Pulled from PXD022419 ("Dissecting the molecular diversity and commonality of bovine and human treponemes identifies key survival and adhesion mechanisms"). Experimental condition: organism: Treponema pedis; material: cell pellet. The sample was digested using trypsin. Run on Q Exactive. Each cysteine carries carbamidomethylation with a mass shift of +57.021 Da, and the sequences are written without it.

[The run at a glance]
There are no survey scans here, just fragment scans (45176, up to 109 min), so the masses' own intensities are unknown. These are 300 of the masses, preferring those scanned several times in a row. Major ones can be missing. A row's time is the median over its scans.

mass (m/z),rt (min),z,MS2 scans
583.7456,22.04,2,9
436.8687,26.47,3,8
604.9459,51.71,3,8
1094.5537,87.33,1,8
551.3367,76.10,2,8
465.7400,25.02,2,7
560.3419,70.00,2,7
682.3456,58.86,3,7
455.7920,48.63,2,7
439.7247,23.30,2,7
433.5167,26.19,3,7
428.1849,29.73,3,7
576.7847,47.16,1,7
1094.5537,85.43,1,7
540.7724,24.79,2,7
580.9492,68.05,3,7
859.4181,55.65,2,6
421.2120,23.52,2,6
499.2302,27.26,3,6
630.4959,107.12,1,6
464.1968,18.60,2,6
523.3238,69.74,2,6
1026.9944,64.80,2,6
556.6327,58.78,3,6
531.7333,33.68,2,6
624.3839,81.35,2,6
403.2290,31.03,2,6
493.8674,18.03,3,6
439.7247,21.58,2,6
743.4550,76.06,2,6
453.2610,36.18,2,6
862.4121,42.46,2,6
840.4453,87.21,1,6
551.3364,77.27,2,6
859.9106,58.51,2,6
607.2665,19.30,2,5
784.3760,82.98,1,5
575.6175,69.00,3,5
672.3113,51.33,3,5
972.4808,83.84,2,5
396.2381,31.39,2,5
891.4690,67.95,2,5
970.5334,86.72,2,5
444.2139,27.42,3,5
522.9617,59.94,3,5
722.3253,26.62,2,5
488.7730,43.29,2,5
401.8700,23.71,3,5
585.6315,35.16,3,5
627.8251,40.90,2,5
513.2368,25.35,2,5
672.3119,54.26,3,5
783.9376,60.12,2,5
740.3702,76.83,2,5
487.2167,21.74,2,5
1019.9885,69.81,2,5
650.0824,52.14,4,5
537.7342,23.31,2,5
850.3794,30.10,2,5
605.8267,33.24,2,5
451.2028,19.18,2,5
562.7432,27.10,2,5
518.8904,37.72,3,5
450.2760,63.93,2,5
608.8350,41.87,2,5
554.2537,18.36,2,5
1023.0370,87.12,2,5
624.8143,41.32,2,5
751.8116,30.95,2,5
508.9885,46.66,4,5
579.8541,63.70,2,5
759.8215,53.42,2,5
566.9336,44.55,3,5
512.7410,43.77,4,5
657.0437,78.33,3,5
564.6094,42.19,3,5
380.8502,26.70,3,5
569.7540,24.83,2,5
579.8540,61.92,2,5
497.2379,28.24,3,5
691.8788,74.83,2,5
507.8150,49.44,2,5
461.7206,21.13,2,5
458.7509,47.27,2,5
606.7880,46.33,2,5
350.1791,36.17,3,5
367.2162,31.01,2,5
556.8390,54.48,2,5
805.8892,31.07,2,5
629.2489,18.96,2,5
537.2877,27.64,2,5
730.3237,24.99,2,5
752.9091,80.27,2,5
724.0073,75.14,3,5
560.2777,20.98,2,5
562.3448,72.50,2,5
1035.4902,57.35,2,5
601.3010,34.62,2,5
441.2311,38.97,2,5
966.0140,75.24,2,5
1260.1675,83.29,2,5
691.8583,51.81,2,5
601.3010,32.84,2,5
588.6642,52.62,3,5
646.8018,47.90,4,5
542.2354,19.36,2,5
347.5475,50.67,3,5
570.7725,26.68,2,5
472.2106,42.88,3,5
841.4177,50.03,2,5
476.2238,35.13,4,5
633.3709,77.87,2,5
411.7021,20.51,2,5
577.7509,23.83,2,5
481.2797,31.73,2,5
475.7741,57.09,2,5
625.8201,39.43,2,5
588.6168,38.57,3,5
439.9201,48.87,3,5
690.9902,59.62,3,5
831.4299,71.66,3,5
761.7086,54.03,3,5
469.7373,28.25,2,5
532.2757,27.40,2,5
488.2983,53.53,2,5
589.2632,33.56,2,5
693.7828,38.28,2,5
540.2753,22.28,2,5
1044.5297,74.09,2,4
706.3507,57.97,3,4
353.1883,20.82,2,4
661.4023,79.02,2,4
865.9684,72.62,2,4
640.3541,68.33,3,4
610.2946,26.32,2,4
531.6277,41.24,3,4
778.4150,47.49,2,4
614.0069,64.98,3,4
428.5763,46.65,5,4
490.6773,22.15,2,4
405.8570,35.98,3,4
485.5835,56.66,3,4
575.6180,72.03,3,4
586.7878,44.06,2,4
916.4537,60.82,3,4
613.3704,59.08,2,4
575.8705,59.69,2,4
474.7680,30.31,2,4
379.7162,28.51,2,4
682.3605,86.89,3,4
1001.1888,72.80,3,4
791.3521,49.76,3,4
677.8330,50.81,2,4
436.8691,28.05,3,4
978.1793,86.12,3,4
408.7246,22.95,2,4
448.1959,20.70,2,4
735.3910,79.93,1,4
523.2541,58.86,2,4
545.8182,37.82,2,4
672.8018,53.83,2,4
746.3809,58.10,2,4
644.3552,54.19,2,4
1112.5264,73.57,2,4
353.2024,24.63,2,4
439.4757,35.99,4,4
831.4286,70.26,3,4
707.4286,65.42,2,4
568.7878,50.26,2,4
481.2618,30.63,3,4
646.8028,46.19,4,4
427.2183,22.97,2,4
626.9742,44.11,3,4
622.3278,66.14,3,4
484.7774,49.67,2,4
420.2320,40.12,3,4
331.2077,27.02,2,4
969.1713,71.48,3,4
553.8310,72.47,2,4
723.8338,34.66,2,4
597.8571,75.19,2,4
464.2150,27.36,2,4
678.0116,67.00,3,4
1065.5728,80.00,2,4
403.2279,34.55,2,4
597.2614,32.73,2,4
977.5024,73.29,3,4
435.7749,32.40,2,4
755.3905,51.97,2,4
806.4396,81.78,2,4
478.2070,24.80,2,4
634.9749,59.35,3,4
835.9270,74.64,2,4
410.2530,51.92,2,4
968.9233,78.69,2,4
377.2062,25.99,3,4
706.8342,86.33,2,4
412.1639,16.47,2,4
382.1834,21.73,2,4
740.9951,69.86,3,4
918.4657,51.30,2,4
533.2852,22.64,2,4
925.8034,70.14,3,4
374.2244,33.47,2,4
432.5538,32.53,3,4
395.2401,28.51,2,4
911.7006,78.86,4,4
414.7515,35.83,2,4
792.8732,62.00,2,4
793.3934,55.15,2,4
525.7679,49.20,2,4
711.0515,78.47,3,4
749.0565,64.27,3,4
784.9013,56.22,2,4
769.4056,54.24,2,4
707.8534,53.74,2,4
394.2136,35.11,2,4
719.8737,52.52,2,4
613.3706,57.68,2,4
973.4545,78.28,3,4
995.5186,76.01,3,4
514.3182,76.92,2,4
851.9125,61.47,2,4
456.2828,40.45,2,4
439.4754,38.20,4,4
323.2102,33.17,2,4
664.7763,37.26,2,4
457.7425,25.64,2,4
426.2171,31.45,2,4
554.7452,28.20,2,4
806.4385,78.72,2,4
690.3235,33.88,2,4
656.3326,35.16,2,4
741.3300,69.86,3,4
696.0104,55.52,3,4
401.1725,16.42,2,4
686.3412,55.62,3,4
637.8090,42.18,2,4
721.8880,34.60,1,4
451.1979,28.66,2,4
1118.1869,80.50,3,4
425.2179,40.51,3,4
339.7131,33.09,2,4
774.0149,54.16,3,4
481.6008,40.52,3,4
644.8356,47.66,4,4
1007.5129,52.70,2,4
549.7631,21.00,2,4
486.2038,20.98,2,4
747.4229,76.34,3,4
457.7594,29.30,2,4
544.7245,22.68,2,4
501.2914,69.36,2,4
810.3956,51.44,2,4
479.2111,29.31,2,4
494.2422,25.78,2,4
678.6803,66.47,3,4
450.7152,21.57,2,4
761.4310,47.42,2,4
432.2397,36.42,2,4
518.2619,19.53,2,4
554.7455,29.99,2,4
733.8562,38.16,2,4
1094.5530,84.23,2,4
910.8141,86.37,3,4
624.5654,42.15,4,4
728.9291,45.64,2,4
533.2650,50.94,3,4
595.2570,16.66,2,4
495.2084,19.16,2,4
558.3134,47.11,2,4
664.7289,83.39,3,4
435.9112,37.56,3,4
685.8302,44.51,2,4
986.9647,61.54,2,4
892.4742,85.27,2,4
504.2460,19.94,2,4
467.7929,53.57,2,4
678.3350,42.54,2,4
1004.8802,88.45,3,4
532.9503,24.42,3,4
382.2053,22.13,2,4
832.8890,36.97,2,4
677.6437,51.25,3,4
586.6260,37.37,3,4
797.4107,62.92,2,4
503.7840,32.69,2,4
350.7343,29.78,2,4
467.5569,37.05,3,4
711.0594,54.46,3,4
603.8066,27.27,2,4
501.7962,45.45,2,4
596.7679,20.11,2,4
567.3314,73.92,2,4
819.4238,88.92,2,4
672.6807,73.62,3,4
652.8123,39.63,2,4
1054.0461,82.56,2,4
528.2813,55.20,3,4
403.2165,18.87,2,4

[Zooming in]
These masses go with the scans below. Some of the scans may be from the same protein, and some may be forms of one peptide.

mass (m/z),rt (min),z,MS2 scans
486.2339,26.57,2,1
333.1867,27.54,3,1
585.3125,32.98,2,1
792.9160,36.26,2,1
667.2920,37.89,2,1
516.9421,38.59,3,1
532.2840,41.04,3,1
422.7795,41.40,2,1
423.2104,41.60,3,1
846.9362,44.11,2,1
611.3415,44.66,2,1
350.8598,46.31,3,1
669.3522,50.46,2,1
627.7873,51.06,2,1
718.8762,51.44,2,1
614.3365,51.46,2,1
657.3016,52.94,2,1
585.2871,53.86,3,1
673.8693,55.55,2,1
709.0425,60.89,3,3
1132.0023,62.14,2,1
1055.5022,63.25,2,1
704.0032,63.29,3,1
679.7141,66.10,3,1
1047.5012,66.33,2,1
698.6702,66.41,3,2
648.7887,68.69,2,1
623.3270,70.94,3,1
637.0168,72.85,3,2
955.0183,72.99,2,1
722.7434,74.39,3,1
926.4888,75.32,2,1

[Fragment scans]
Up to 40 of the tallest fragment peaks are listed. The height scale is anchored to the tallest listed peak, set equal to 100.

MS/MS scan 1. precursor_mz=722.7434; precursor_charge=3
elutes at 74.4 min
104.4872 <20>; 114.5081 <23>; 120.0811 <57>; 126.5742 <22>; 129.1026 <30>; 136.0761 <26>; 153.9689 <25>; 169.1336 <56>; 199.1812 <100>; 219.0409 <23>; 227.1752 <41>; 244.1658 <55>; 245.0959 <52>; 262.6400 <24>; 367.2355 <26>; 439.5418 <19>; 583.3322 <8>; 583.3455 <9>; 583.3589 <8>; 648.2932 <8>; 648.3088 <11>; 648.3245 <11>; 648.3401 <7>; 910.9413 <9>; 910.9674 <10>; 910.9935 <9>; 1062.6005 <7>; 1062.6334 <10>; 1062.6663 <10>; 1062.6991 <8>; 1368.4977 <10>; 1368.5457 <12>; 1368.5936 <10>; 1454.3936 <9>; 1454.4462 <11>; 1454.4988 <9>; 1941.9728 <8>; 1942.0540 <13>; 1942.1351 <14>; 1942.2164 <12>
Peak identities:
129.1026: y1-H2O
136.0761: imm(Y)
199.1812: a2
227.1752: b2
244.1658: y2
367.2355: int(PVLG)
583.3455: y5
648.3245: b5
1062.6663: y10
Candidate: LIEYELPM(+15.99)VPVLGIPEIPK
Match probability: 70%
Also possible: none of these (30%)
Protein: Flagellar biosynthesis protein FlhA (flhA, S5ZZE3, Treponema pedis), if the peptide is right

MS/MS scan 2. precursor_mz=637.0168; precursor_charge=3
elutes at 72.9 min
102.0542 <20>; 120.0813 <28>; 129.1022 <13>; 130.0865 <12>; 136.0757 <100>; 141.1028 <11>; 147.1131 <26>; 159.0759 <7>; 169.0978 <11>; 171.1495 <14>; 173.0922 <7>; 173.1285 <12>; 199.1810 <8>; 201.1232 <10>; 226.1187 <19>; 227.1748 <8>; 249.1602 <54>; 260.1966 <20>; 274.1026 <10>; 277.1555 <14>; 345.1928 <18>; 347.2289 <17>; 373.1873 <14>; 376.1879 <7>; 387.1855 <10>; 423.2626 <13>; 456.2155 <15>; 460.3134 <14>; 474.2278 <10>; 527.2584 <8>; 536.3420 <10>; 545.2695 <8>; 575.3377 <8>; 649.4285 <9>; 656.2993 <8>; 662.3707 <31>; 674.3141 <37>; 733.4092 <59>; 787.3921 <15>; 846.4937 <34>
Peak identities:
102.0542: imm(E)
120.0813: imm(F)
129.1022: y1-H2O
130.0865: y1-NH3
136.0757: imm(Y)
141.1028: int(PA-CO)
147.1131: y1
159.0759: int(AS)
169.0978: int(PA)
173.0922: int(TA)
173.1285: int(LS-CO)
199.1810: int(II-CO)
201.1232: int(LS)
226.1187: int(PAG)
227.1748: int(II)
249.1602: a2
260.1966: y2
274.1026: int(ASD)
277.1555: b2
347.2289: y3
373.1873: int(PAGF)
387.1855: int(IASD)
460.3134: y4
545.2695: int(PAGFTA)
575.3377: y5
662.3707: y6
733.4092: y7
846.4937: y8
Candidate: YLPAGFTAEIIASDLSLK
Match probability: 99%
Protein: protein-glutamate O-methyltransferase (cheR, S6A8K1, Treponema pedis)

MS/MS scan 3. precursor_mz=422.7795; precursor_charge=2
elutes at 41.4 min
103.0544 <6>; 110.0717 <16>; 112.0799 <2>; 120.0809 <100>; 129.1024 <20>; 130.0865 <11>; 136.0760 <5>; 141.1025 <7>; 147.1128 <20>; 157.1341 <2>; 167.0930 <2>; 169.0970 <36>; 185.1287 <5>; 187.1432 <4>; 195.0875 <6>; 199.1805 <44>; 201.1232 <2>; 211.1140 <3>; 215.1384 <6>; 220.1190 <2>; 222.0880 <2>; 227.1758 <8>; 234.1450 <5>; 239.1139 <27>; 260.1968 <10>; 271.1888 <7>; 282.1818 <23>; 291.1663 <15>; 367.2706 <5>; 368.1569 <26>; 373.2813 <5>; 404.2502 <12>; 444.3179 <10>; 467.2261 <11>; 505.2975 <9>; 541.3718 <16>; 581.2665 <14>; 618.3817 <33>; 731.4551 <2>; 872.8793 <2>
Peak identities:
129.1024: y1-H2O
130.0865: y1-NH3
147.1128: y1
199.1805: a2
227.1758: b2
234.1450: y2
291.1663: y3
404.2502: y4
505.2975: y5
618.3817: y6
Candidate: LILTLGSK
Match probability: 99%
Protein: Flagellar biosynthesis protein FlhA (flhA, S5ZZE3, Treponema pedis)
Likely interfering peptide: THEVNFPAIIK (3+, m/z 423.57): b2 239.1139, y2 260.1968, b3 368.1569, y3 373.2813, y4 444.3179, b4 467.2261, y5 541.3718, b5 581.2665

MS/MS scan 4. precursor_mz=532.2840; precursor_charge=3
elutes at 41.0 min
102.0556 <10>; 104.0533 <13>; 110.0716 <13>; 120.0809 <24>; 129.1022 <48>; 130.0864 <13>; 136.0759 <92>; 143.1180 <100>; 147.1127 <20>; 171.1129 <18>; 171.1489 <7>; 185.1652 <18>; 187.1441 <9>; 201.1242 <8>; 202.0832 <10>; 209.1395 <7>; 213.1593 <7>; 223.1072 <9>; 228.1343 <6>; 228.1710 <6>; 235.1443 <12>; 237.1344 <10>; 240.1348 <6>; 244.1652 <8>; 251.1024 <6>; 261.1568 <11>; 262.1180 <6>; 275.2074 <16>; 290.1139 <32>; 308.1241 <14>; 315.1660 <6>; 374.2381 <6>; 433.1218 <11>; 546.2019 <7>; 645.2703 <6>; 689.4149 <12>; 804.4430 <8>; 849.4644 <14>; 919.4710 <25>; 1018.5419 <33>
Peak identities:
129.1022: y1-H2O
130.0864: y1-NH3
136.0759: imm(Y)
143.1180: a2
147.1127: y1
171.1129: b2
185.1652: int(IV-CO)
213.1593: int(IV)
223.1072: int(SY-CO)
228.1343: b3
228.1710: int(VK)
251.1024: int(SY)
275.2074: y2
290.1139: int(GSY-H2O)
308.1241: int(GSY)
315.1660: b4
433.1218: int(DDSD)
689.4149: y6
804.4430: y7
919.4710: y8
1018.5419: y9
Candidate: GLGSYVVDDSDIVKK
Match probability: 99%
Protein: GntR family transcriptional regulator (TPE_0537, S5ZYB7, Treponema pedis)

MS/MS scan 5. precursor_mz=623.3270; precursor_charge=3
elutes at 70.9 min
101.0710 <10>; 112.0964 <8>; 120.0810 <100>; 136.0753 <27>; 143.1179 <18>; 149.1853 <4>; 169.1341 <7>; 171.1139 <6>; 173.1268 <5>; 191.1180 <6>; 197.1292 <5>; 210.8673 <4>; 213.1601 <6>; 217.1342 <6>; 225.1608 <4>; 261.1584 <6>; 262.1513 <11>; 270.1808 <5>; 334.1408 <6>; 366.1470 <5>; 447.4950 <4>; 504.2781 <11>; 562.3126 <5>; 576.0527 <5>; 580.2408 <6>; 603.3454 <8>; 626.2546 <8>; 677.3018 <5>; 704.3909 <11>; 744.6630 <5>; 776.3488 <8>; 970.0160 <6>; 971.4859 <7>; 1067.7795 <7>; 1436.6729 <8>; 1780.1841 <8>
Peak identities:
101.0710: imm(Q)
120.0810: imm(F)
169.1341: int(PV-CO)
191.1180: a2
197.1292: int(PV)
213.1601: int(VI)
261.1584: int(FL)
262.1513: y2
366.1470: b3
504.2781: y4
580.2408: b5
603.3454: y5
677.3018: b6
704.3909: y6
Candidate: AFM(+15.99)VDPVFLQTVIESR
Match probability: 90%
Protein: Flagellar biosynthesis protein FlhA (flhA, S5ZZE3, Treponema pedis)

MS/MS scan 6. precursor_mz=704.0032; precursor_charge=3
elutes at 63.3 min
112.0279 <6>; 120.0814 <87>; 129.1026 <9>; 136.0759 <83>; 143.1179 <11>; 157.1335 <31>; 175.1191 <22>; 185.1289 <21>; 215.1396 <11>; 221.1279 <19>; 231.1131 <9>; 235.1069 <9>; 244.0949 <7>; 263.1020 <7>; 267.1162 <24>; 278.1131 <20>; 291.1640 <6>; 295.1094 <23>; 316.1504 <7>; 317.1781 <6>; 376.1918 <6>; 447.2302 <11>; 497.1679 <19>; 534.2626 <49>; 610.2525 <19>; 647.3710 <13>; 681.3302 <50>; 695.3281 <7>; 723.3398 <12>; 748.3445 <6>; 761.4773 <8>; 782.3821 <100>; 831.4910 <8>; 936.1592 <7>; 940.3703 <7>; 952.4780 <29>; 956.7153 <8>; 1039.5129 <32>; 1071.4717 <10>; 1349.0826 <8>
Peak identities:
120.0814: imm(F)
136.0759: imm(Y)
175.1191: y1
215.1396: int(IT)
231.1131: b2-CH4SO
235.1069: int(FS)
267.1162: a2
278.1131: int(YN)
295.1094: b2
316.1504: int(SDL)
376.1918: y3
447.2302: y4
497.1679: b4
534.2626: y5
610.2525: b5
681.3302: y6
723.3398: b6
782.3821: y7
952.4780: y9
1039.5129: y10
1071.4717: b9
Candidate: M(+15.99)FSDLIYNASGITFSASNR
Match probability: 99%
Protein: protein-glutamate O-methyltransferase (cheR, S6A8K1, Treponema pedis)

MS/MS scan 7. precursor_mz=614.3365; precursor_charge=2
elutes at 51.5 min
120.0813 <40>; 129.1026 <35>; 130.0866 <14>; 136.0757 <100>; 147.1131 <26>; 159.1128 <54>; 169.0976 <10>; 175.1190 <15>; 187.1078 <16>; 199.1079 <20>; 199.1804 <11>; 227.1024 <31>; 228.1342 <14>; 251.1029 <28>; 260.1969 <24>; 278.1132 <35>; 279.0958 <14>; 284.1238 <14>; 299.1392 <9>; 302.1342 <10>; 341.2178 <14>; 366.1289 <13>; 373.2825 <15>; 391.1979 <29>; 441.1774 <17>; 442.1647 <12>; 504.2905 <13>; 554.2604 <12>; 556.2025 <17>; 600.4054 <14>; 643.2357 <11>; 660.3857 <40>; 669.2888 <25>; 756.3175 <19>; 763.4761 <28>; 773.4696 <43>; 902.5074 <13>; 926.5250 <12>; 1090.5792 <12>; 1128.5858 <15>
Peak identities:
129.1026: y1-H2O
130.0866: y1-NH3
136.0757: imm(Y)
147.1131: y1
159.1128: a2
169.0976: b2-H2O
187.1078: b2
260.1969: y2
284.1238: b3-H2O
302.1342: b3
341.2178: int(NLI)
366.1289: int(SDY)
373.2825: y3
391.1979: int(YNL)
441.1774: int(YYN)
554.2604: int(YYNL)
556.2025: int(DYYN)
600.4054: y5
763.4761: y6
926.5250: y7
1128.5858: y9
Candidate: VSDYYNLILK
Match probability: 99%
Protein: protein-glutamate O-methyltransferase (cheR, S6A8K1, Treponema pedis)

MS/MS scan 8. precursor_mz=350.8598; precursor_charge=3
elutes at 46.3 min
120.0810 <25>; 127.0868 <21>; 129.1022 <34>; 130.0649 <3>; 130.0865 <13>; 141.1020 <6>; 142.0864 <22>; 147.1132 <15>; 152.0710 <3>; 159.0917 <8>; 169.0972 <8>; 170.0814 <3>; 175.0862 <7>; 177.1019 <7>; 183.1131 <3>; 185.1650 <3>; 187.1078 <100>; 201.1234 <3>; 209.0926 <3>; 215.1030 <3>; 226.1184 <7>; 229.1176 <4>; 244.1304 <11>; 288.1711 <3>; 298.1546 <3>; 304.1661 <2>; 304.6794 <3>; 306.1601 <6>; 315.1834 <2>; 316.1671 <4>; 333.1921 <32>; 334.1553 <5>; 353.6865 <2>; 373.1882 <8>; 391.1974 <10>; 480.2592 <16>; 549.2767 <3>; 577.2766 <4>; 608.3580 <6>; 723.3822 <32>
Peak identities:
120.0810: imm(F)
129.1022: y1-H2O
130.0865: y1-NH3
147.1132: y1
159.0917: imm(W)
187.1078: a2
201.1234: int(ID-CO)
215.1030: b2
229.1176: int(ID)
244.1304: int(DK)
304.6794: y4++
306.1601: int(FW-CO)
315.1834: y2-H2O
316.1671: y2-NH3
333.1921: y2
334.1553: int(FW)
353.6865: y5-NH3++
391.1974: int(DKF)
480.2592: y3
577.2766: int(DKFW)
608.3580: y4
723.3822: y5
Candidate: DVIDKFWK
Match probability: 99%
Protein: protein-glutamate O-methyltransferase (cheR, S6A8K1, Treponema pedis)

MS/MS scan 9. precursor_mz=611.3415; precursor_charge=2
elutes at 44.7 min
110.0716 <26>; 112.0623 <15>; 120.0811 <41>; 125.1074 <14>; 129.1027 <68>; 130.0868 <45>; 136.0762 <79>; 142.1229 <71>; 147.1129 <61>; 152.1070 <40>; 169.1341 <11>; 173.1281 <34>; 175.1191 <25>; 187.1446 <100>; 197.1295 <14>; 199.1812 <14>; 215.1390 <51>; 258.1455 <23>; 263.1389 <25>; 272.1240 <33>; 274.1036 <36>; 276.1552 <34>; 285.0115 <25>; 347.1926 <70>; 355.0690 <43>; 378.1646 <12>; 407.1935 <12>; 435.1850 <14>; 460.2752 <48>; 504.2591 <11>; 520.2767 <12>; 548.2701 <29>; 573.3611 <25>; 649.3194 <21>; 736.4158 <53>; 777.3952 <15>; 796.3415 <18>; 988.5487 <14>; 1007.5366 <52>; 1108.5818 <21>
Peak identities:
129.1027: y1-H2O
130.0868: y1-NH3
136.0762: imm(Y)
147.1129: y1
187.1446: a2
197.1295: b2-H2O
215.1390: b2
258.1455: y2-H2O
263.1389: int(VY)
272.1240: int(GDV)
274.1036: int(TGD)
276.1552: y2
347.1926: y3
378.1646: int(DVY)
435.1850: int(GDVY)
460.2752: y4
573.3611: y5
649.3194: b6
1007.5366: y9
1108.5818: y10
Candidate: LTGDVYLIAEK
Match probability: 99%
Protein: Flagellar biosynthesis protein FlhA (flhA, S5ZZE3, Treponema pedis)

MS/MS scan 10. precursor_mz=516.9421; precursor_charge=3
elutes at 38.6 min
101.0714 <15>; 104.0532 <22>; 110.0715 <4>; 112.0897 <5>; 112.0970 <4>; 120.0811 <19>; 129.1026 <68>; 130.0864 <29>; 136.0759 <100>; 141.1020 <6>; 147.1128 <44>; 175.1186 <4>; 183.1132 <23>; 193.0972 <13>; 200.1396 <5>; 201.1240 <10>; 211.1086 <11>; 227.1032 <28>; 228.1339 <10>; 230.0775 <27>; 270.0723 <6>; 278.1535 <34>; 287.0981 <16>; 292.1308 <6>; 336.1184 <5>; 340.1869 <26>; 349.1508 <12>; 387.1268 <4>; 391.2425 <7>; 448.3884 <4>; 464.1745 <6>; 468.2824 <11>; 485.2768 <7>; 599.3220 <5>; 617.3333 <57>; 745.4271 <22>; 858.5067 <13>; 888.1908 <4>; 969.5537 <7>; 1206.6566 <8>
Peak identities:
101.0714: imm(Q)
104.0532: imm(M)
129.1026: y1-H2O
130.0864: y1-NH3
136.0759: imm(Y)
147.1128: y1
200.1396: a2
211.1086: b2-NH3
227.1032: int(PE)
228.1339: b2
230.0775: int(ND)
278.1535: y2
287.0981: int(NDG)
292.1308: int(YQ)
336.1184: int(DGY)
340.1869: int(PEI)
349.1508: int(GYQ)
464.1745: int(DGYQ)
468.2824: int(IKPE)
485.2768: y8-NH3++
599.3220: y5-H2O
617.3333: y5
745.4271: y6
858.5067: y7
1206.6566: y10
Candidate: LNDGYQIKPEIMK
Match probability: 99%
Protein: protein-glutamate O-methyltransferase (cheR, S6A8K1, Treponema pedis)

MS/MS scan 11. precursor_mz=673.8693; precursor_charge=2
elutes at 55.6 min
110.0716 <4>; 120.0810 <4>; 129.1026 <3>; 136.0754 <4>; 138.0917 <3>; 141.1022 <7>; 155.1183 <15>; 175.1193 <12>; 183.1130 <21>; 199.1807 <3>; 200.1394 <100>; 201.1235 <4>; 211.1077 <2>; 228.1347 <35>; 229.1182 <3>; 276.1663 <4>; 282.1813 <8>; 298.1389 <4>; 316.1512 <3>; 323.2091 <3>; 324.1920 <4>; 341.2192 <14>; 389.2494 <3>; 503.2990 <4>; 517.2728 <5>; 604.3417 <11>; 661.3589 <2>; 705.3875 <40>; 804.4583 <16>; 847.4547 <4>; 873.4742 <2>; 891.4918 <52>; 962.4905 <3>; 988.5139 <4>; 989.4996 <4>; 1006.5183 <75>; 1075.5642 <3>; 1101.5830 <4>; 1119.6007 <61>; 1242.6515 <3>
Peak identities:
175.1193: y1
183.1130: int(VT-H2O)
200.1394: a2
201.1235: int(VT)
211.1077: b2-NH3
228.1347: b2
229.1182: int(LD)
276.1663: y2
298.1389: int(LDS-H2O)
316.1512: int(LDS)
323.2091: b3-H2O
324.1920: b3-NH3
341.2192: b3
389.2494: y3
503.2990: y4
604.3417: y5
705.3875: y6
804.4583: y7
873.4742: y8-H2O
891.4918: y8
988.5139: y9-H2O
989.4996: y9-NH3
1006.5183: y9
1101.5830: y10-H2O
1119.6007: y10
Candidate: NLLDSVTTNLTR
Match probability: 99%
Protein: protein-glutamate O-methyltransferase (cheR, S6A8K1, Treponema pedis)

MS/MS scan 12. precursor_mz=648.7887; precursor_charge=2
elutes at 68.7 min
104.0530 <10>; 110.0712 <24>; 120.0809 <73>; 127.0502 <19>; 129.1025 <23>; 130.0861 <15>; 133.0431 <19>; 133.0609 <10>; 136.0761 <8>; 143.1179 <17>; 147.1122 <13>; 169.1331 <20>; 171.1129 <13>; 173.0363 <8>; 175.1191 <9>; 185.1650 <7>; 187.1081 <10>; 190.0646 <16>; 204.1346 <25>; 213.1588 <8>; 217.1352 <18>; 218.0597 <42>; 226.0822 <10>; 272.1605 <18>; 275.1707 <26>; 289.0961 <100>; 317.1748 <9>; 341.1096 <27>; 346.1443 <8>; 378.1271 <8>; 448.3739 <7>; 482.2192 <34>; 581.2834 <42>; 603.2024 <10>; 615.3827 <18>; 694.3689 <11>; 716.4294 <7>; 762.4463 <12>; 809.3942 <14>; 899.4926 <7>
Peak identities:
120.0809: imm(F)
133.0431: imm(C(cam))
175.1191: y1
226.0822: b2
341.1096: b3
378.1271: int(DFD)
482.2192: y3
581.2834: y4
603.2024: b5
694.3689: y5
809.3942: y6
Candidate: (-17.03)-QNDFDIVFCR
Match probability: 99%
Protein: protein-glutamate O-methyltransferase (cheR, S6A8K1, Treponema pedis)
Likely interfering peptide: CGAVLMVDMAHFAGLVAGK (3+, m/z 649.66): y1 147.1122, y2 204.1346, b2 218.0597, y3 275.1707, b3 289.0961, y7 615.3827, y8 762.4463

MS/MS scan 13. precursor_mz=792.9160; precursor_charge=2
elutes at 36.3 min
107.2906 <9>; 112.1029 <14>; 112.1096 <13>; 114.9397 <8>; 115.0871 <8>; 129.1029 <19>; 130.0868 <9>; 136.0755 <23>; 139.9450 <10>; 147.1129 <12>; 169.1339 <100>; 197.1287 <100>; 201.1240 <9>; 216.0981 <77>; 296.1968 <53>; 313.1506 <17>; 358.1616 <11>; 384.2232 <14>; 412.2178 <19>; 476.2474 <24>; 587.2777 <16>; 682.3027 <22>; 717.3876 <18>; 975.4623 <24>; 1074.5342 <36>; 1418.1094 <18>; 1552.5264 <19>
Peak identities:
129.1029: y1-H2O
130.0868: y1-NH3
147.1129: y1
216.0981: b2
296.1968: int(PVV)
313.1506: b3
358.1616: int(VEE)
384.2232: a4
412.2178: b4
476.2474: y4
587.2777: y5-NH3
717.3876: y6
975.4623: y8
1074.5342: y9
Candidate: TNPVVVEEIQSNQK
Match probability: 99%
Protein: Flagellar biosynthesis protein FlhA (flhA, S5ZZE3, Treponema pedis)

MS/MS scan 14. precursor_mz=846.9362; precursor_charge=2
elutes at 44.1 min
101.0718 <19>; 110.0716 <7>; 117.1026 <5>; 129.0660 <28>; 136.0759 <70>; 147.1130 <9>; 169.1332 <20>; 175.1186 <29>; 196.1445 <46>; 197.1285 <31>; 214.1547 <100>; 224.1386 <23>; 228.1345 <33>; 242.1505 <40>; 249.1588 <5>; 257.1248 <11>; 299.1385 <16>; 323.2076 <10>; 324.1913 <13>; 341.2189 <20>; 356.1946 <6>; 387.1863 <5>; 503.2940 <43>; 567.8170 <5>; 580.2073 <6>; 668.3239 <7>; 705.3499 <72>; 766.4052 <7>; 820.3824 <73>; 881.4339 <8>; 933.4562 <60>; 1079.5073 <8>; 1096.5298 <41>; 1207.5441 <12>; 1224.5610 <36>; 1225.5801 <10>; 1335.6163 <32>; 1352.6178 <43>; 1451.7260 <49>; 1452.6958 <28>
Peak identities:
101.0718: a1
136.0759: imm(Y)
175.1186: y1
214.1547: a2
224.1386: b2-H2O
228.1345: int(VQ)
242.1505: b2
257.1248: int(QQ)
323.2076: b3-H2O
324.1913: b3-NH3
341.2189: b3
356.1946: int(VQQ)
503.2940: y4
668.3239: y11-NH3++
705.3499: y6
820.3824: y7
933.4562: y8
1079.5073: y9-NH3
1096.5298: y9
1207.5441: y10-NH3
1335.6163: y11-NH3
1451.7260: y12
Candidate: QIVQQYIDSDNTLR
Match probability: 99%
Protein: Flagellar biosynthesis protein FlhA (flhA, S5ZZE3, Treponema pedis)

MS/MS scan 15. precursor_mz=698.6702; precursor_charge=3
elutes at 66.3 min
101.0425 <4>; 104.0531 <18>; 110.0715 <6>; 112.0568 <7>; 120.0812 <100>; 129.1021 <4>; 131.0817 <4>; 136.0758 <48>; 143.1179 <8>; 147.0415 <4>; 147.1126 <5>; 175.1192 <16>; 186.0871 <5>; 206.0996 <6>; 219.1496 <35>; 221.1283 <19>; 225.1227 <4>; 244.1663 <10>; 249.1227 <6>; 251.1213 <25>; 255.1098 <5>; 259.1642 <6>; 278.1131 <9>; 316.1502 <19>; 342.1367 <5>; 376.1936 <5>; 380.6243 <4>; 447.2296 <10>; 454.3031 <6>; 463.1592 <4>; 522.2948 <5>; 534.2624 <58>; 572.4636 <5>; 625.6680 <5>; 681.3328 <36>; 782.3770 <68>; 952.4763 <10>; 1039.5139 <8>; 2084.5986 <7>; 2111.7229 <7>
Compared with scan 6, the neutral mass is about 16.00 Da lighter. Recurring here: scan 6's y1, y3, y4, y5, y6, y7, y9 and y10.
Peak identities:
104.0531: imm(M)
120.0812: imm(F)
136.0758: imm(Y)
175.1192: y1
186.0871: int(NA)
221.1283: int(TF-CO)
249.1227: int(TF)
251.1213: a2
278.1131: int(YN)
316.1502: int(SDL)
376.1936: y3
447.2296: y4
463.1592: b4-H2O
534.2624: y5
681.3328: y6
782.3770: y7
952.4763: y9
1039.5139: y10
Candidate: MFSDLIYNASGITFSASNR
Match probability: 90%
Protein: protein-glutamate O-methyltransferase (cheR, S6A8K1, Treponema pedis)

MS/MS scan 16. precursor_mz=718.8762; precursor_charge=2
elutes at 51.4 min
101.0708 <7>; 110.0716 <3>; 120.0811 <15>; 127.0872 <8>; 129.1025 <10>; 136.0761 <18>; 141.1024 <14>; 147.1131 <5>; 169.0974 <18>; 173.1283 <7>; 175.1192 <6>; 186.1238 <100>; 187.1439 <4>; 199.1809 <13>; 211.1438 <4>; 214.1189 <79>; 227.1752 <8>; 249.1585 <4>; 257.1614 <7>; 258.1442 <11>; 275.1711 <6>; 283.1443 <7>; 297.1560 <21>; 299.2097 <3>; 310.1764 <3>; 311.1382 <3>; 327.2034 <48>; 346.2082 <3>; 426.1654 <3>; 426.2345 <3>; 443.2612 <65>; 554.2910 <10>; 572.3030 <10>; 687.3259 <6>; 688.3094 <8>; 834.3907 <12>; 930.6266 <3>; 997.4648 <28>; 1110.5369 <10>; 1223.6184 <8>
Peak identities:
101.0708: imm(Q)
120.0811: imm(F)
129.1025: y1-H2O
136.0761: imm(Y)
141.1024: int(PA-CO)
147.1131: y1
169.0974: int(PA)
186.1238: a2
199.1809: int(LI-CO)
214.1189: b2
227.1752: int(LI)
257.1614: y2-H2O
258.1442: y2-NH3
275.1711: y2
283.1443: int(YF-CO)
297.1560: int(PAQ)
299.2097: a3
310.1764: b3-NH3
311.1382: int(YF)
327.2034: b3
346.2082: y3
426.1654: int(YFD)
426.2345: y4-NH3
443.2612: y4
554.2910: y5-H2O
572.3030: y5
687.3259: y6
834.3907: y7
997.4648: y8
1110.5369: y9
1223.6184: y10
Candidate: NVLIYFDEPAQK
Match probability: 99%
Protein: protein-glutamate O-methyltransferase (cheR, S6A8K1, Treponema pedis)

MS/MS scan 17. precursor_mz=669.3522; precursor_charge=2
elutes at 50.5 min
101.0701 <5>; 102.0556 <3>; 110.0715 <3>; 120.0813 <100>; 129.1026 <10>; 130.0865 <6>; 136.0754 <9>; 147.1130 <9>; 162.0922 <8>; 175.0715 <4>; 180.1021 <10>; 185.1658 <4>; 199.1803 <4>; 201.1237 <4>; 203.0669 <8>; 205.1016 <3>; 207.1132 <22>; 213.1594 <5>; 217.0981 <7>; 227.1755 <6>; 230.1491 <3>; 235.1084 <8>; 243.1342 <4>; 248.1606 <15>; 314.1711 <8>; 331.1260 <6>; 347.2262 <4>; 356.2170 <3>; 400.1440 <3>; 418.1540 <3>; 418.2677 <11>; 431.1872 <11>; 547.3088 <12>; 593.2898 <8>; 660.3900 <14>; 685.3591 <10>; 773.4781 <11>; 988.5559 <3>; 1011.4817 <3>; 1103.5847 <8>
Peak identities:
101.0701: imm(Q)
102.0556: imm(E)
120.0813: imm(F)
129.1026: y1-H2O
130.0865: y1-NH3
147.1130: y1
175.0715: int(SD-CO)
199.1803: int(II-CO)
201.1237: int(VT)
203.0669: int(SD)
207.1132: a2
217.0981: b2-H2O
227.1755: int(II)
230.1491: y2-H2O
235.1084: b2
243.1342: int(IE)
248.1606: y2
314.1711: int(IEA)
331.1260: int(DSQ)
347.2262: y3
356.2170: int(IIE)
418.1540: int(SDSQ)
418.2677: y4
547.3088: y5
660.3900: y6
773.4781: y7
988.5559: y9
1103.5847: y10
Candidate: FSDSQIIEAVTK
Match probability: 99%
Protein: GntR family transcriptional regulator (TPE_0537, S5ZYB7, Treponema pedis)

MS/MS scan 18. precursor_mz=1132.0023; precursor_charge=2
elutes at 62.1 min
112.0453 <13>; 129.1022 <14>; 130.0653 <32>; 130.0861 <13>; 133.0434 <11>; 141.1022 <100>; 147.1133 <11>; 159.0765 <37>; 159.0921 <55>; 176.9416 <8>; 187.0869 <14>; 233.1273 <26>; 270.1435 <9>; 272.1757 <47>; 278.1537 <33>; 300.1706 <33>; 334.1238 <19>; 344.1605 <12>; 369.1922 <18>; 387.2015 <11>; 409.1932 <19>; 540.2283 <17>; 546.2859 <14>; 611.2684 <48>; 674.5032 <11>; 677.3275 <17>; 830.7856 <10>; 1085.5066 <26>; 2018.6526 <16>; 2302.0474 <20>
Peak identities:
129.1022: y1-H2O
130.0861: y1-NH3
133.0434: imm(C(cam))
147.1133: y1
159.0765: int(SA)
159.0921: imm(W)
272.1757: a2
278.1537: y2
300.1706: b2
334.1238: int(AMM)
369.1922: b3-H2O
387.2015: b3
409.1932: y3
540.2283: y4
611.2684: y5
677.3275: int(PYTIAM)
1085.5066: y9
Candidate: IWSAGCSTGEEPYTIAMMMK
Match probability: 90%
Protein: protein-glutamate O-methyltransferase (cheR, S6A8K1, Treponema pedis)

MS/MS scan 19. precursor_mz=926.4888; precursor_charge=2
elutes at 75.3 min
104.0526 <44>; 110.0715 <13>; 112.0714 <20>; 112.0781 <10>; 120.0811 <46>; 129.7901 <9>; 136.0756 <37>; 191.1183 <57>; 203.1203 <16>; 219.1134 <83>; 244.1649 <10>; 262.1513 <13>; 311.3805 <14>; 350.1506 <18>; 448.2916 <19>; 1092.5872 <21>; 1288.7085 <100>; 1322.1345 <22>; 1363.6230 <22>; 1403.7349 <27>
Peak identities:
104.0526: imm(M)
120.0811: imm(F)
191.1183: a2
219.1134: b2
262.1513: y2
350.1506: b3
1092.5872: y9
1288.7085: y11
1403.7349: y12
Candidate: AFMVDPVFLQTVIESR
Match probability: 90%
Protein: Flagellar biosynthesis protein FlhA (flhA, S5ZZE3, Treponema pedis)

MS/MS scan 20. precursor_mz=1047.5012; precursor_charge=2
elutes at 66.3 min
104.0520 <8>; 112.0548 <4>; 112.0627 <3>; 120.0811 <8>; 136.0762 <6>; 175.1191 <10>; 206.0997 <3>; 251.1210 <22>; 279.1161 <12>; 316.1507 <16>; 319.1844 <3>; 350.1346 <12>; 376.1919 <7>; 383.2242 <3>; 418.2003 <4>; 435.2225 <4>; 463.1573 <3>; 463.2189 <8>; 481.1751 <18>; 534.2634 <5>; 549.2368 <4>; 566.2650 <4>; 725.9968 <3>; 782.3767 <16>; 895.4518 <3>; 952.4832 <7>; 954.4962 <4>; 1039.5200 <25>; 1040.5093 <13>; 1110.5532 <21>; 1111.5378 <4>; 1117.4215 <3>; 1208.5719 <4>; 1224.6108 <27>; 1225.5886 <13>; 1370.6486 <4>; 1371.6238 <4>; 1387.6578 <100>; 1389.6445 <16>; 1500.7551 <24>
Same neutral mass as scan 15, at another charge and at about the same time. Recurring here: scan 15's y1, y3, y5, y7, y9 and y10.
Peak identities:
104.0520: imm(M)
120.0811: imm(F)
136.0762: imm(Y)
175.1191: y1
251.1210: a2
279.1161: b2
316.1507: int(SDL)
350.1346: int(FSD)
376.1919: y3
463.2189: int(FSDL)
481.1751: b4
534.2634: y5
782.3767: y7
952.4832: y9
1039.5200: y10
1110.5532: y11
1387.6578: y13
1500.7551: y14
Candidate: MFSDLIYNASGITFSASNR
Match probability: 99%
Protein: protein-glutamate O-methyltransferase (cheR, S6A8K1, Treponema pedis)

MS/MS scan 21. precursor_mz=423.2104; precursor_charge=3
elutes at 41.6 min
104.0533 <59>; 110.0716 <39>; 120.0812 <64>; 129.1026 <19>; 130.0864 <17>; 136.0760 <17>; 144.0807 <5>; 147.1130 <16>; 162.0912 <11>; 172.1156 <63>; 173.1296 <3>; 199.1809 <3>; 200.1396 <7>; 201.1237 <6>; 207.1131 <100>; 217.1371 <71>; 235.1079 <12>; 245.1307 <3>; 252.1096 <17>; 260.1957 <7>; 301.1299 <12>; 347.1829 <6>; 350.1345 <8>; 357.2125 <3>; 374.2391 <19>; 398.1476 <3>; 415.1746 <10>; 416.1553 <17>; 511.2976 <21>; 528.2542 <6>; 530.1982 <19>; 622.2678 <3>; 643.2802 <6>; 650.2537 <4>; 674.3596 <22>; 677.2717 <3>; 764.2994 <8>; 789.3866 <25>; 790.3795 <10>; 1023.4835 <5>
Peak identities:
104.0533: imm(M)
110.0716: imm(H)
120.0812: imm(F)
129.1026: y1-H2O
130.0864: y1-NH3
136.0760: imm(Y)
147.1130: y1
173.1296: int(IS-CO)
201.1237: int(IS)
207.1131: int(SF-CO)
217.1371: a2
235.1079: int(SF)
245.1307: b2
252.1096: int(HN)
260.1957: y2
301.1299: int(YH)
350.1345: int(SFD)
357.2125: y3-NH3
374.2391: y3
416.1553: int(DYH)
511.2976: y4
528.2542: int(YHNL)
530.1982: int(DYHN)
674.3596: y5
789.3866: y6
1023.4835: y8
Candidate: MISFDYHNLK
Match probability: 99%
Protein: protein-glutamate O-methyltransferase (cheR, S6A8K1, Treponema pedis)

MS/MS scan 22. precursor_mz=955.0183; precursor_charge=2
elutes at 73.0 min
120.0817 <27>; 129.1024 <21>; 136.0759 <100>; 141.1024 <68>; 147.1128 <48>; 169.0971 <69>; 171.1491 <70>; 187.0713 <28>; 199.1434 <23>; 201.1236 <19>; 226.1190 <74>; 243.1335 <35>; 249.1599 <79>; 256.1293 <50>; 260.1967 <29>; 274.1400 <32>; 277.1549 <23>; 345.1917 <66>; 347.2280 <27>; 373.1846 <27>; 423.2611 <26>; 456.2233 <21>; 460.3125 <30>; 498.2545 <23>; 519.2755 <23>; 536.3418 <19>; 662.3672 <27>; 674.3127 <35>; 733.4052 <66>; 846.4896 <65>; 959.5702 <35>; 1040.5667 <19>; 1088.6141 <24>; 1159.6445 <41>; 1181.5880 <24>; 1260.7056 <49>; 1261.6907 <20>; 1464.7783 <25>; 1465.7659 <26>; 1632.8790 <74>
The same neutral mass as scan 2, in a different charge state and at about the same time. Recurring here: scan 2's b2, y1, y2, y3, y4, y6, y7 and y8.
Peak identities:
120.0817: imm(F)
129.1024: y1-H2O
136.0759: imm(Y)
141.1024: int(PA-CO)
147.1128: y1
169.0971: int(PA)
201.1236: int(LS)
226.1190: int(PAG)
243.1335: int(EI)
249.1599: a2
260.1967: y2
277.1549: b2
347.2280: y3
373.1846: int(PAGF)
460.3125: y4
662.3672: y6
733.4052: y7
846.4896: y8
959.5702: y9
1088.6141: y10
1159.6445: y11
1260.7056: y12
1464.7783: y14
1632.8790: y16
Candidate: YLPAGFTAEIIASDLSLK
Match probability: 99%
Protein: protein-glutamate O-methyltransferase (cheR, S6A8K1, Treponema pedis)

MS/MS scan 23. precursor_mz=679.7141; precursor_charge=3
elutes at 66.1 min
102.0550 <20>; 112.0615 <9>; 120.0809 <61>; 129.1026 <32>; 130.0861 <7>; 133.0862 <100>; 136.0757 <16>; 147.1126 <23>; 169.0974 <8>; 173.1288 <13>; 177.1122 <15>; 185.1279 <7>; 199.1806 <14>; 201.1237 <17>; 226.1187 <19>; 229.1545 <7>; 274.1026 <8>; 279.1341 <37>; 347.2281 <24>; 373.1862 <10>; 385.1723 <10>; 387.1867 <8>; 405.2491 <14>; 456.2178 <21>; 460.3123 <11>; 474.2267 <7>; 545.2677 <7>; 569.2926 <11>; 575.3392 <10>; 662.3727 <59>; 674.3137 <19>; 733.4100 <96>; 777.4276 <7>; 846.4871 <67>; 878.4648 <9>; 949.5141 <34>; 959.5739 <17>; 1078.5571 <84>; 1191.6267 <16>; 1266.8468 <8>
Against scan 2, this peptide measures about 128.09 Da heavier. Recurring here: scan 2's y1, y3, y4, y5, y6, y7 and y8. Moved by the same mass: scan 2's b2 to 405.2491 (b3 here).
Peak identities:
102.0550: imm(E)
120.0809: imm(F)
129.1026: y1-H2O
130.0861: y1-NH3
136.0757: imm(Y)
147.1126: y1
169.0974: int(PA)
173.1288: int(LS-CO)
185.1279: int(IA)
201.1237: int(LS)
226.1187: int(PAG)
274.1026: int(ASD)
347.2281: y3
373.1862: int(PAGF)
387.1867: int(IASD)
405.2491: b3
460.3123: y4
545.2677: int(PAGFTA)
575.3392: y5
662.3727: y6
733.4100: y7
777.4276: b7
846.4871: y8
949.5141: b9
959.5739: y9
1078.5571: b10
1191.6267: b11
Candidate: KYLPAGFTAEIIASDLSLK
Match probability: 99%
Protein: protein-glutamate O-methyltransferase (cheR, S6A8K1, Treponema pedis)

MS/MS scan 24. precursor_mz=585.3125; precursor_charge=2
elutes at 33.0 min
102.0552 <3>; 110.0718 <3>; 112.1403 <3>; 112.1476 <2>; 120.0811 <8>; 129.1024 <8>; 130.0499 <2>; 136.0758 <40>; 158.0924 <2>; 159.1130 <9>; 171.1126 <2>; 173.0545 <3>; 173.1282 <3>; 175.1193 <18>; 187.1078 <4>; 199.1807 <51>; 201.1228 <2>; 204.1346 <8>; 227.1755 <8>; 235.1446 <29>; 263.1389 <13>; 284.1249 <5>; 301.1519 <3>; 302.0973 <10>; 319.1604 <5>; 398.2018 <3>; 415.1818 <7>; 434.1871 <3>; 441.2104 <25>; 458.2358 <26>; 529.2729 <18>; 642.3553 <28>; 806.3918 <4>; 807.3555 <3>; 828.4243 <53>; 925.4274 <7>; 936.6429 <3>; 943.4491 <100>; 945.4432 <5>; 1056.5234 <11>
Peak identities:
102.0552: imm(E)
158.0924: y1-NH3
173.0545: int(DG)
175.1193: y1
199.1807: a2
227.1755: b2
284.1249: int(PGE)
302.0973: int(DGE)
415.1818: int(IDGE)
441.2104: y4-NH3
458.2358: y4
529.2729: y5
642.3553: y6
828.4243: y8
943.4491: y9
1056.5234: y10
Candidate: IIDGEIAPGER
Match probability: 99%
Protein: GntR family transcriptional regulator (TPE_0537, S5ZYB7, Treponema pedis)

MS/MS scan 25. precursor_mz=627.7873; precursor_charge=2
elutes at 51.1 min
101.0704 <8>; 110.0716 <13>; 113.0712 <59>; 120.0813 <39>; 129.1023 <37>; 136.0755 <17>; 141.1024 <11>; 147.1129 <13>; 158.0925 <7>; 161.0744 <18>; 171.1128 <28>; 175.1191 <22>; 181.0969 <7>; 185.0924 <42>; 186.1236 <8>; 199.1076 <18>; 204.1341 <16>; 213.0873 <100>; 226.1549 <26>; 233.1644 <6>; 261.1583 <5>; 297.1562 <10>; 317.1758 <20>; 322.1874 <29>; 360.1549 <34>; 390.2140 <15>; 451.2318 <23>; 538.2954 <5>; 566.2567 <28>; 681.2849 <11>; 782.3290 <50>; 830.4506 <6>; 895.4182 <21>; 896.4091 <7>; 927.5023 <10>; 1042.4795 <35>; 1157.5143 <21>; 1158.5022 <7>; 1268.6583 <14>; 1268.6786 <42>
Peak identities:
120.0813: imm(F)
158.0925: y1-NH3
175.1191: y1
185.0924: a2
213.0873: b2
233.1644: int(FL-CO)
261.1583: int(FL)
322.1874: y2
360.1549: b3
451.2318: y3
566.2567: y4
681.2849: y5
782.3290: y6
895.4182: y7
1042.4795: y8
1157.5143: y9
Candidate: PDFLTDDEFR
Match probability: 99%
Protein: protein-glutamate O-methyltransferase (cheR, S6A8K1, Treponema pedis)

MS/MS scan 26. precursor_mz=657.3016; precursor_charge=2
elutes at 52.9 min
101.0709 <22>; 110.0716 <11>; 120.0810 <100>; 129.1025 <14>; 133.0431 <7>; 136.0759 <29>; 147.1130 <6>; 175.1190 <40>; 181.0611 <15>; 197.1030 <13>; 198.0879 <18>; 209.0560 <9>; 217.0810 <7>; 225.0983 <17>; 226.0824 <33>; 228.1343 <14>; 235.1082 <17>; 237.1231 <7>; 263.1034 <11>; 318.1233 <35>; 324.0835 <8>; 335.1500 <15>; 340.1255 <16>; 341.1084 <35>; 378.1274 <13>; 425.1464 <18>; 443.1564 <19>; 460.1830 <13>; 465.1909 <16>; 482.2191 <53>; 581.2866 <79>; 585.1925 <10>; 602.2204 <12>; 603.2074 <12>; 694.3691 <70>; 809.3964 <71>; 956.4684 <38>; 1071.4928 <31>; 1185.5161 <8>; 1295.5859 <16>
Against scan 12, this peptide measures about 17.03 Da heavier. Shared peaks include scan 12's y1, y3, y4, y5 and y6.
Peak identities:
101.0709: a1
120.0810: imm(F)
133.0431: imm(C(cam))
175.1190: y1
225.0983: b2-H2O
226.0824: b2-NH3
235.1082: int(DF-CO)
263.1034: int(DF)
318.1233: y2-NH3
335.1500: y2
340.1255: b3-H2O
341.1084: b3-NH3
378.1274: int(DFD)
465.1909: y3-NH3
482.2191: y3
581.2866: y4
602.2204: b5-H2O
603.2074: b5-NH3
694.3691: y5
809.3964: y6
956.4684: y7
1071.4928: y8
Candidate: QNDFDIVFCR
Match probability: 99%
Protein: protein-glutamate O-methyltransferase (cheR, S6A8K1, Treponema pedis)

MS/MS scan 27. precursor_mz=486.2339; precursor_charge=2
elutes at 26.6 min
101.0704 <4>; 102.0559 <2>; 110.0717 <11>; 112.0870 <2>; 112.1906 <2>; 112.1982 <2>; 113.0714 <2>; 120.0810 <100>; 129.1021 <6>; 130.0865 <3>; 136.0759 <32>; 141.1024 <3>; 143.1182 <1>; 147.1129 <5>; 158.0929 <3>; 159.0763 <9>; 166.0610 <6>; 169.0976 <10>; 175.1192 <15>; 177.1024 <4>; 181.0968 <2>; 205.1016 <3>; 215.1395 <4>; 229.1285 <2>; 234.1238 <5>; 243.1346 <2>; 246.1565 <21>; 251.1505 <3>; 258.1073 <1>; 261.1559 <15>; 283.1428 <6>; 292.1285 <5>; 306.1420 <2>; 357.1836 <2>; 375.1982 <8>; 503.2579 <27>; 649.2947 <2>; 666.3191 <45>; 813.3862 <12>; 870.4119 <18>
Peak identities:
101.0704: imm(Q)
102.0559: imm(E)
112.0870: imm(R-NH3)
120.0810: imm(F)
136.0759: imm(Y)
158.0929: y1-NH3
159.0763: b2
175.1192: y1
229.1285: y2-NH3
246.1565: y2
258.1073: int(QE)
292.1285: int(YQ)
306.1420: b3
357.1836: y3-H2O
375.1982: y3
503.2579: y4
649.2947: y5-NH3
666.3191: y5
813.3862: y6
870.4119: y7
Candidate: TGFYQEAR
Match probability: 99%
Protein: protein-glutamate O-methyltransferase (cheR, S6A8K1, Treponema pedis)

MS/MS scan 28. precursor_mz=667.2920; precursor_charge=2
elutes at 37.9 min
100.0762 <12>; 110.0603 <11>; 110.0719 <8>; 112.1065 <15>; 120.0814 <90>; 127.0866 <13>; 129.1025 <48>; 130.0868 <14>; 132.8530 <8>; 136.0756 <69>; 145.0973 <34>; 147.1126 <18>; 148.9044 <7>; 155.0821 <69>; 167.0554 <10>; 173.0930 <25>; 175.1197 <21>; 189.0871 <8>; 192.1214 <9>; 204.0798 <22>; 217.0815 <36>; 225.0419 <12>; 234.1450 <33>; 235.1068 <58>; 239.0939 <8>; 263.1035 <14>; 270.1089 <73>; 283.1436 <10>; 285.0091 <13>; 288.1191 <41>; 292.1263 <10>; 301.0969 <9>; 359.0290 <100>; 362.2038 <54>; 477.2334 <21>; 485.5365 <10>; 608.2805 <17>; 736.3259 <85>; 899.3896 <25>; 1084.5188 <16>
Peak identities:
120.0814: imm(F)
129.1025: y1-H2O
130.0868: y1-NH3
136.0756: imm(Y)
145.0973: a2
147.1126: y1
155.0821: b2-H2O
173.0930: b2
189.0871: int(TD-CO)
217.0815: int(TD)
234.1450: y2
235.1068: int(DF-CO)
263.1035: int(DF)
270.1089: b3-H2O
288.1191: b3
362.2038: y4
477.2334: y5
608.2805: y6
736.3259: y8
899.3896: y9
Candidate: ATDFYGAMDGASK
Match probability: 99%
Protein: Flagellar biosynthesis protein FlhA (flhA, S5ZZE3, Treponema pedis)

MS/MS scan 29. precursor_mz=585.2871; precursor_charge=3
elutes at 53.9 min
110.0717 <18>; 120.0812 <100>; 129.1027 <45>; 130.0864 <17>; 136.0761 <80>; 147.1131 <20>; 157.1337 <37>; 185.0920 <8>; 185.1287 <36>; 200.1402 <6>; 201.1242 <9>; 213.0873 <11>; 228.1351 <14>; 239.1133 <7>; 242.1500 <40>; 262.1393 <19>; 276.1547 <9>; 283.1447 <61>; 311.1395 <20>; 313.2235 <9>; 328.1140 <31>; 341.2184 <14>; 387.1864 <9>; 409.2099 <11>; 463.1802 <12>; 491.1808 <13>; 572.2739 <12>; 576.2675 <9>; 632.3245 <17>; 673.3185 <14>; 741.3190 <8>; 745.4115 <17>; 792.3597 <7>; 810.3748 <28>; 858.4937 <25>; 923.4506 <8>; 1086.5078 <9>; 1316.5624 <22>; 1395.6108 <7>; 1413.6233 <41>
Peak identities:
110.0717: imm(H)
120.0812: imm(F)
129.1027: y1-H2O
130.0864: y1-NH3
136.0761: imm(Y)
147.1131: y1
157.1337: a2
185.0920: int(PD-CO)
185.1287: b2
213.0873: int(PD)
228.1351: int(AGV)
239.1133: int(HT)
242.1500: b3
262.1393: y2
283.1447: int(YF-CO)
311.1395: int(YF)
313.2235: a4
328.1140: int(PDD)
341.2184: b4
409.2099: y3
572.2739: y4
673.3185: y5
741.3190: int(PDDYLH)
792.3597: y6-H2O
810.3748: y6
923.4506: y7
1086.5078: y8
1316.5624: y10
1395.6108: y11-H2O
1413.6233: y11
Candidate: IAGVPDDYLHTYFDK
Match probability: 99%
Protein: protein-glutamate O-methyltransferase (cheR, S6A8K1, Treponema pedis)

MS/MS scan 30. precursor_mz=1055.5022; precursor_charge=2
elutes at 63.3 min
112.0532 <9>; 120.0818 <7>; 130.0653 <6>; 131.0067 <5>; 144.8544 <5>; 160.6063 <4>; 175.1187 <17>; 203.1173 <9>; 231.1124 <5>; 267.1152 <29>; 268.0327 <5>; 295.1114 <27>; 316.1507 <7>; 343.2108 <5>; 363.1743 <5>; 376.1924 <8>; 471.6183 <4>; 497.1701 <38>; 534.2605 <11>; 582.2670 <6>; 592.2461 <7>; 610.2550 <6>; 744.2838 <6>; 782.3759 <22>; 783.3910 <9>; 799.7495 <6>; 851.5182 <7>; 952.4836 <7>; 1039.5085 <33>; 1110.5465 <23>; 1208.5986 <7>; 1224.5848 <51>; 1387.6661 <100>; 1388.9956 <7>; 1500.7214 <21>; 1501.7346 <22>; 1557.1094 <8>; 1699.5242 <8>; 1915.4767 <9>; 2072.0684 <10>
Same neutral mass as scan 6, in a different charge state and at about the same time. Shared peaks include scan 6's b4, b5, y1, y3, y5, y7, y9 and y10.
Peak identities:
120.0818: imm(F)
175.1187: y1
231.1124: b2-CH4SO
267.1152: a2
295.1114: b2
316.1507: int(SDL)
376.1924: y3
497.1701: b4
534.2605: y5
592.2461: b5-H2O
610.2550: b5
782.3759: y7
952.4836: y9
1039.5085: y10
1110.5465: y11
1224.5848: y12
1387.6661: y13
1500.7214: y14
1501.7346: y14 isotope
Candidate: M(+15.99)FSDLIYNASGITFSASNR
Match probability: 99%
Protein: protein-glutamate O-methyltransferase (cheR, S6A8K1, Treponema pedis)

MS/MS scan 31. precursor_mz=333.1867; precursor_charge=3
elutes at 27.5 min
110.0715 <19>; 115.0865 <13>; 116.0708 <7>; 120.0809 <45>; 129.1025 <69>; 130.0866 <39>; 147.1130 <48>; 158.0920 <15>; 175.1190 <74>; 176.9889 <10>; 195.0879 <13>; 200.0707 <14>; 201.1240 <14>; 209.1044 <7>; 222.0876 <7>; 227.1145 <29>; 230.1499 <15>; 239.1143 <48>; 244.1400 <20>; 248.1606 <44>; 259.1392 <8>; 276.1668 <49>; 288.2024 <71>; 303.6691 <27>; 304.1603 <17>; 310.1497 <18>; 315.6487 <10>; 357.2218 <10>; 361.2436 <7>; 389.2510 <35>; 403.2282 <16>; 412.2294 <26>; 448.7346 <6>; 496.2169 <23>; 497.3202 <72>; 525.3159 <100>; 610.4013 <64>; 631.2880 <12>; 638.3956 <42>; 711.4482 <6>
Peak identities:
110.0715: imm(H)
158.0920: y1-NH3
175.1190: y1
239.1143: b2
259.1392: y2-NH3
276.1668: y2
310.1497: b3
389.2510: y3
496.2169: b5
Candidate: THAADILTR
Match probability: 99%
Protein: Flagellar biosynthesis protein FlhA (flhA, S5ZZE3, Treponema pedis)

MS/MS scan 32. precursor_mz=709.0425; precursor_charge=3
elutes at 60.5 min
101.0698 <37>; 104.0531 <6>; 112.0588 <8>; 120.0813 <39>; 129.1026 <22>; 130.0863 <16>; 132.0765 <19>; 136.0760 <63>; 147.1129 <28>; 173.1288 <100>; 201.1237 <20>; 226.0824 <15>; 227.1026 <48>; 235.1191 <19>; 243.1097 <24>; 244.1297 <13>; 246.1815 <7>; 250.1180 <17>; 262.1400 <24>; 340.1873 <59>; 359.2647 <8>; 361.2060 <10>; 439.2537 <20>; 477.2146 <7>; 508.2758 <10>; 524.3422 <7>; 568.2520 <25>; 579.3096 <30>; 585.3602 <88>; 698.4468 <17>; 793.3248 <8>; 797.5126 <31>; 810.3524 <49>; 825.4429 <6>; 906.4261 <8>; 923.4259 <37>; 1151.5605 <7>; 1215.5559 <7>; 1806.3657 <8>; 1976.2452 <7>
Peak identities:
101.0698: imm(Q)
120.0813: imm(F)
129.1026: y1-H2O
130.0863: y1-NH3
136.0760: imm(Y)
147.1129: y1
226.0824: b2-NH3
227.1026: int(PE)
235.1191: int(PH)
243.1097: b2
246.1815: y2
340.1873: int(IPE)
359.2647: y3
439.2537: int(VIPE)
477.2146: b4
568.2520: int(PHFDA)
585.3602: y5
698.4468: y6
793.3248: b7-NH3
797.5126: y7
810.3524: b7
923.4259: b8
Candidate: NQPHFDALQNYVIPELVK
Match probability: 99%
Protein: protein-glutamate O-methyltransferase (cheR, S6A8K1, Treponema pedis)

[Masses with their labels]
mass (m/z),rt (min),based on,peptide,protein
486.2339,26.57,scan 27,TGFYQEAR,cheR
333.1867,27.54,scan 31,THAADILTR,flhA
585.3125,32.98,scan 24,IIDGEIAPGER,GntR family transcriptional regulator (S5ZYB7)
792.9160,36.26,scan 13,TNPVVVEEIQSNQK,flhA
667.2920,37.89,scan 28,ATDFYGAMDGASK,flhA
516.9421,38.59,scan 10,LNDGYQIKPEIMK,cheR
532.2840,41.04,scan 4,GLGSYVVDDSDIVKK,GntR family transcriptional regulator (S5ZYB7)
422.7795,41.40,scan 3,LILTLGSK,flhA
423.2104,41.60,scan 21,MISFDYHNLK,cheR
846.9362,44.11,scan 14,QIVQQYIDSDNTLR,flhA
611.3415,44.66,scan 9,LTGDVYLIAEK,flhA
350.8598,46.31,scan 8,DVIDKFWK,cheR
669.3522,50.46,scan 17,FSDSQIIEAVTK,GntR family transcriptional regulator (S5ZYB7)
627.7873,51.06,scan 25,PDFLTDDEFR,cheR
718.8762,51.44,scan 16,NVLIYFDEPAQK,cheR
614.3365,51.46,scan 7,VSDYYNLILK,cheR
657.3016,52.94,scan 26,QNDFDIVFCR,cheR
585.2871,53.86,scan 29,IAGVPDDYLHTYFDK,cheR
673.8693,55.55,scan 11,NLLDSVTTNLTR,cheR
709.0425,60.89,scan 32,NQPHFDALQNYVIPELVK,cheR
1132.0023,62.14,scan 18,IWSAGCSTGEEPYTIAMMMK,cheR
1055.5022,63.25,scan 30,M(+15.99)FSDLIYNASGITFSASNR,cheR
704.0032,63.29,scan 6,M(+15.99)FSDLIYNASGITFSASNR,cheR
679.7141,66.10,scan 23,KYLPAGFTAEIIASDLSLK,cheR
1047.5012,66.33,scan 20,MFSDLIYNASGITFSASNR,cheR
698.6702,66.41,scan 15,MFSDLIYNASGITFSASNR,cheR
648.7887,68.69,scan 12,(-17.03)-QNDFDIVFCR,cheR
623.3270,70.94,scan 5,AFM(+15.99)VDPVFLQTVIESR,flhA
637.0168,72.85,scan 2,YLPAGFTAEIIASDLSLK,cheR
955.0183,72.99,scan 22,YLPAGFTAEIIASDLSLK,cheR
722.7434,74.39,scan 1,LIEYELPM(+15.99)VPVLGIPEIPK (uncertain),"flhA, if the peptide is right"
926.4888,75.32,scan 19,AFMVDPVFLQTVIESR,flhA

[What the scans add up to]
- Scans 2, 6, 7, 8, 10, 11, 12, 15, 16, 18, 20, 21, 22, 23, 25, 26, 27, 29, 30 and 32: 15 peptides of protein-glutamate O-methyltransferase (cheR, S6A8K1, Treponema pedis). These scans cover residues 2-30, 49-58, 65-76, 80-97, 109-147, 154-199 and 204-233 of its 271 residues.
- Scans 3, 5, 9, 13, 14, 19, 28 and 31: 7 peptides of Flagellar biosynthesis protein FlhA (flhA, S5ZZE3, Treponema pedis). These scans cover residues 86-93, 183-195, 495-503, 516-529, 565-575 and 583-612 of its 698 residues. Scan 1 may belong here too.
- Scans 4, 17 and 24: 3 peptides of GntR family transcriptional regulator (TPE_0537, S5ZYB7, Treponema pedis). These scans cover residues 23-33, 69-83 and 105-116 of its 119 residues.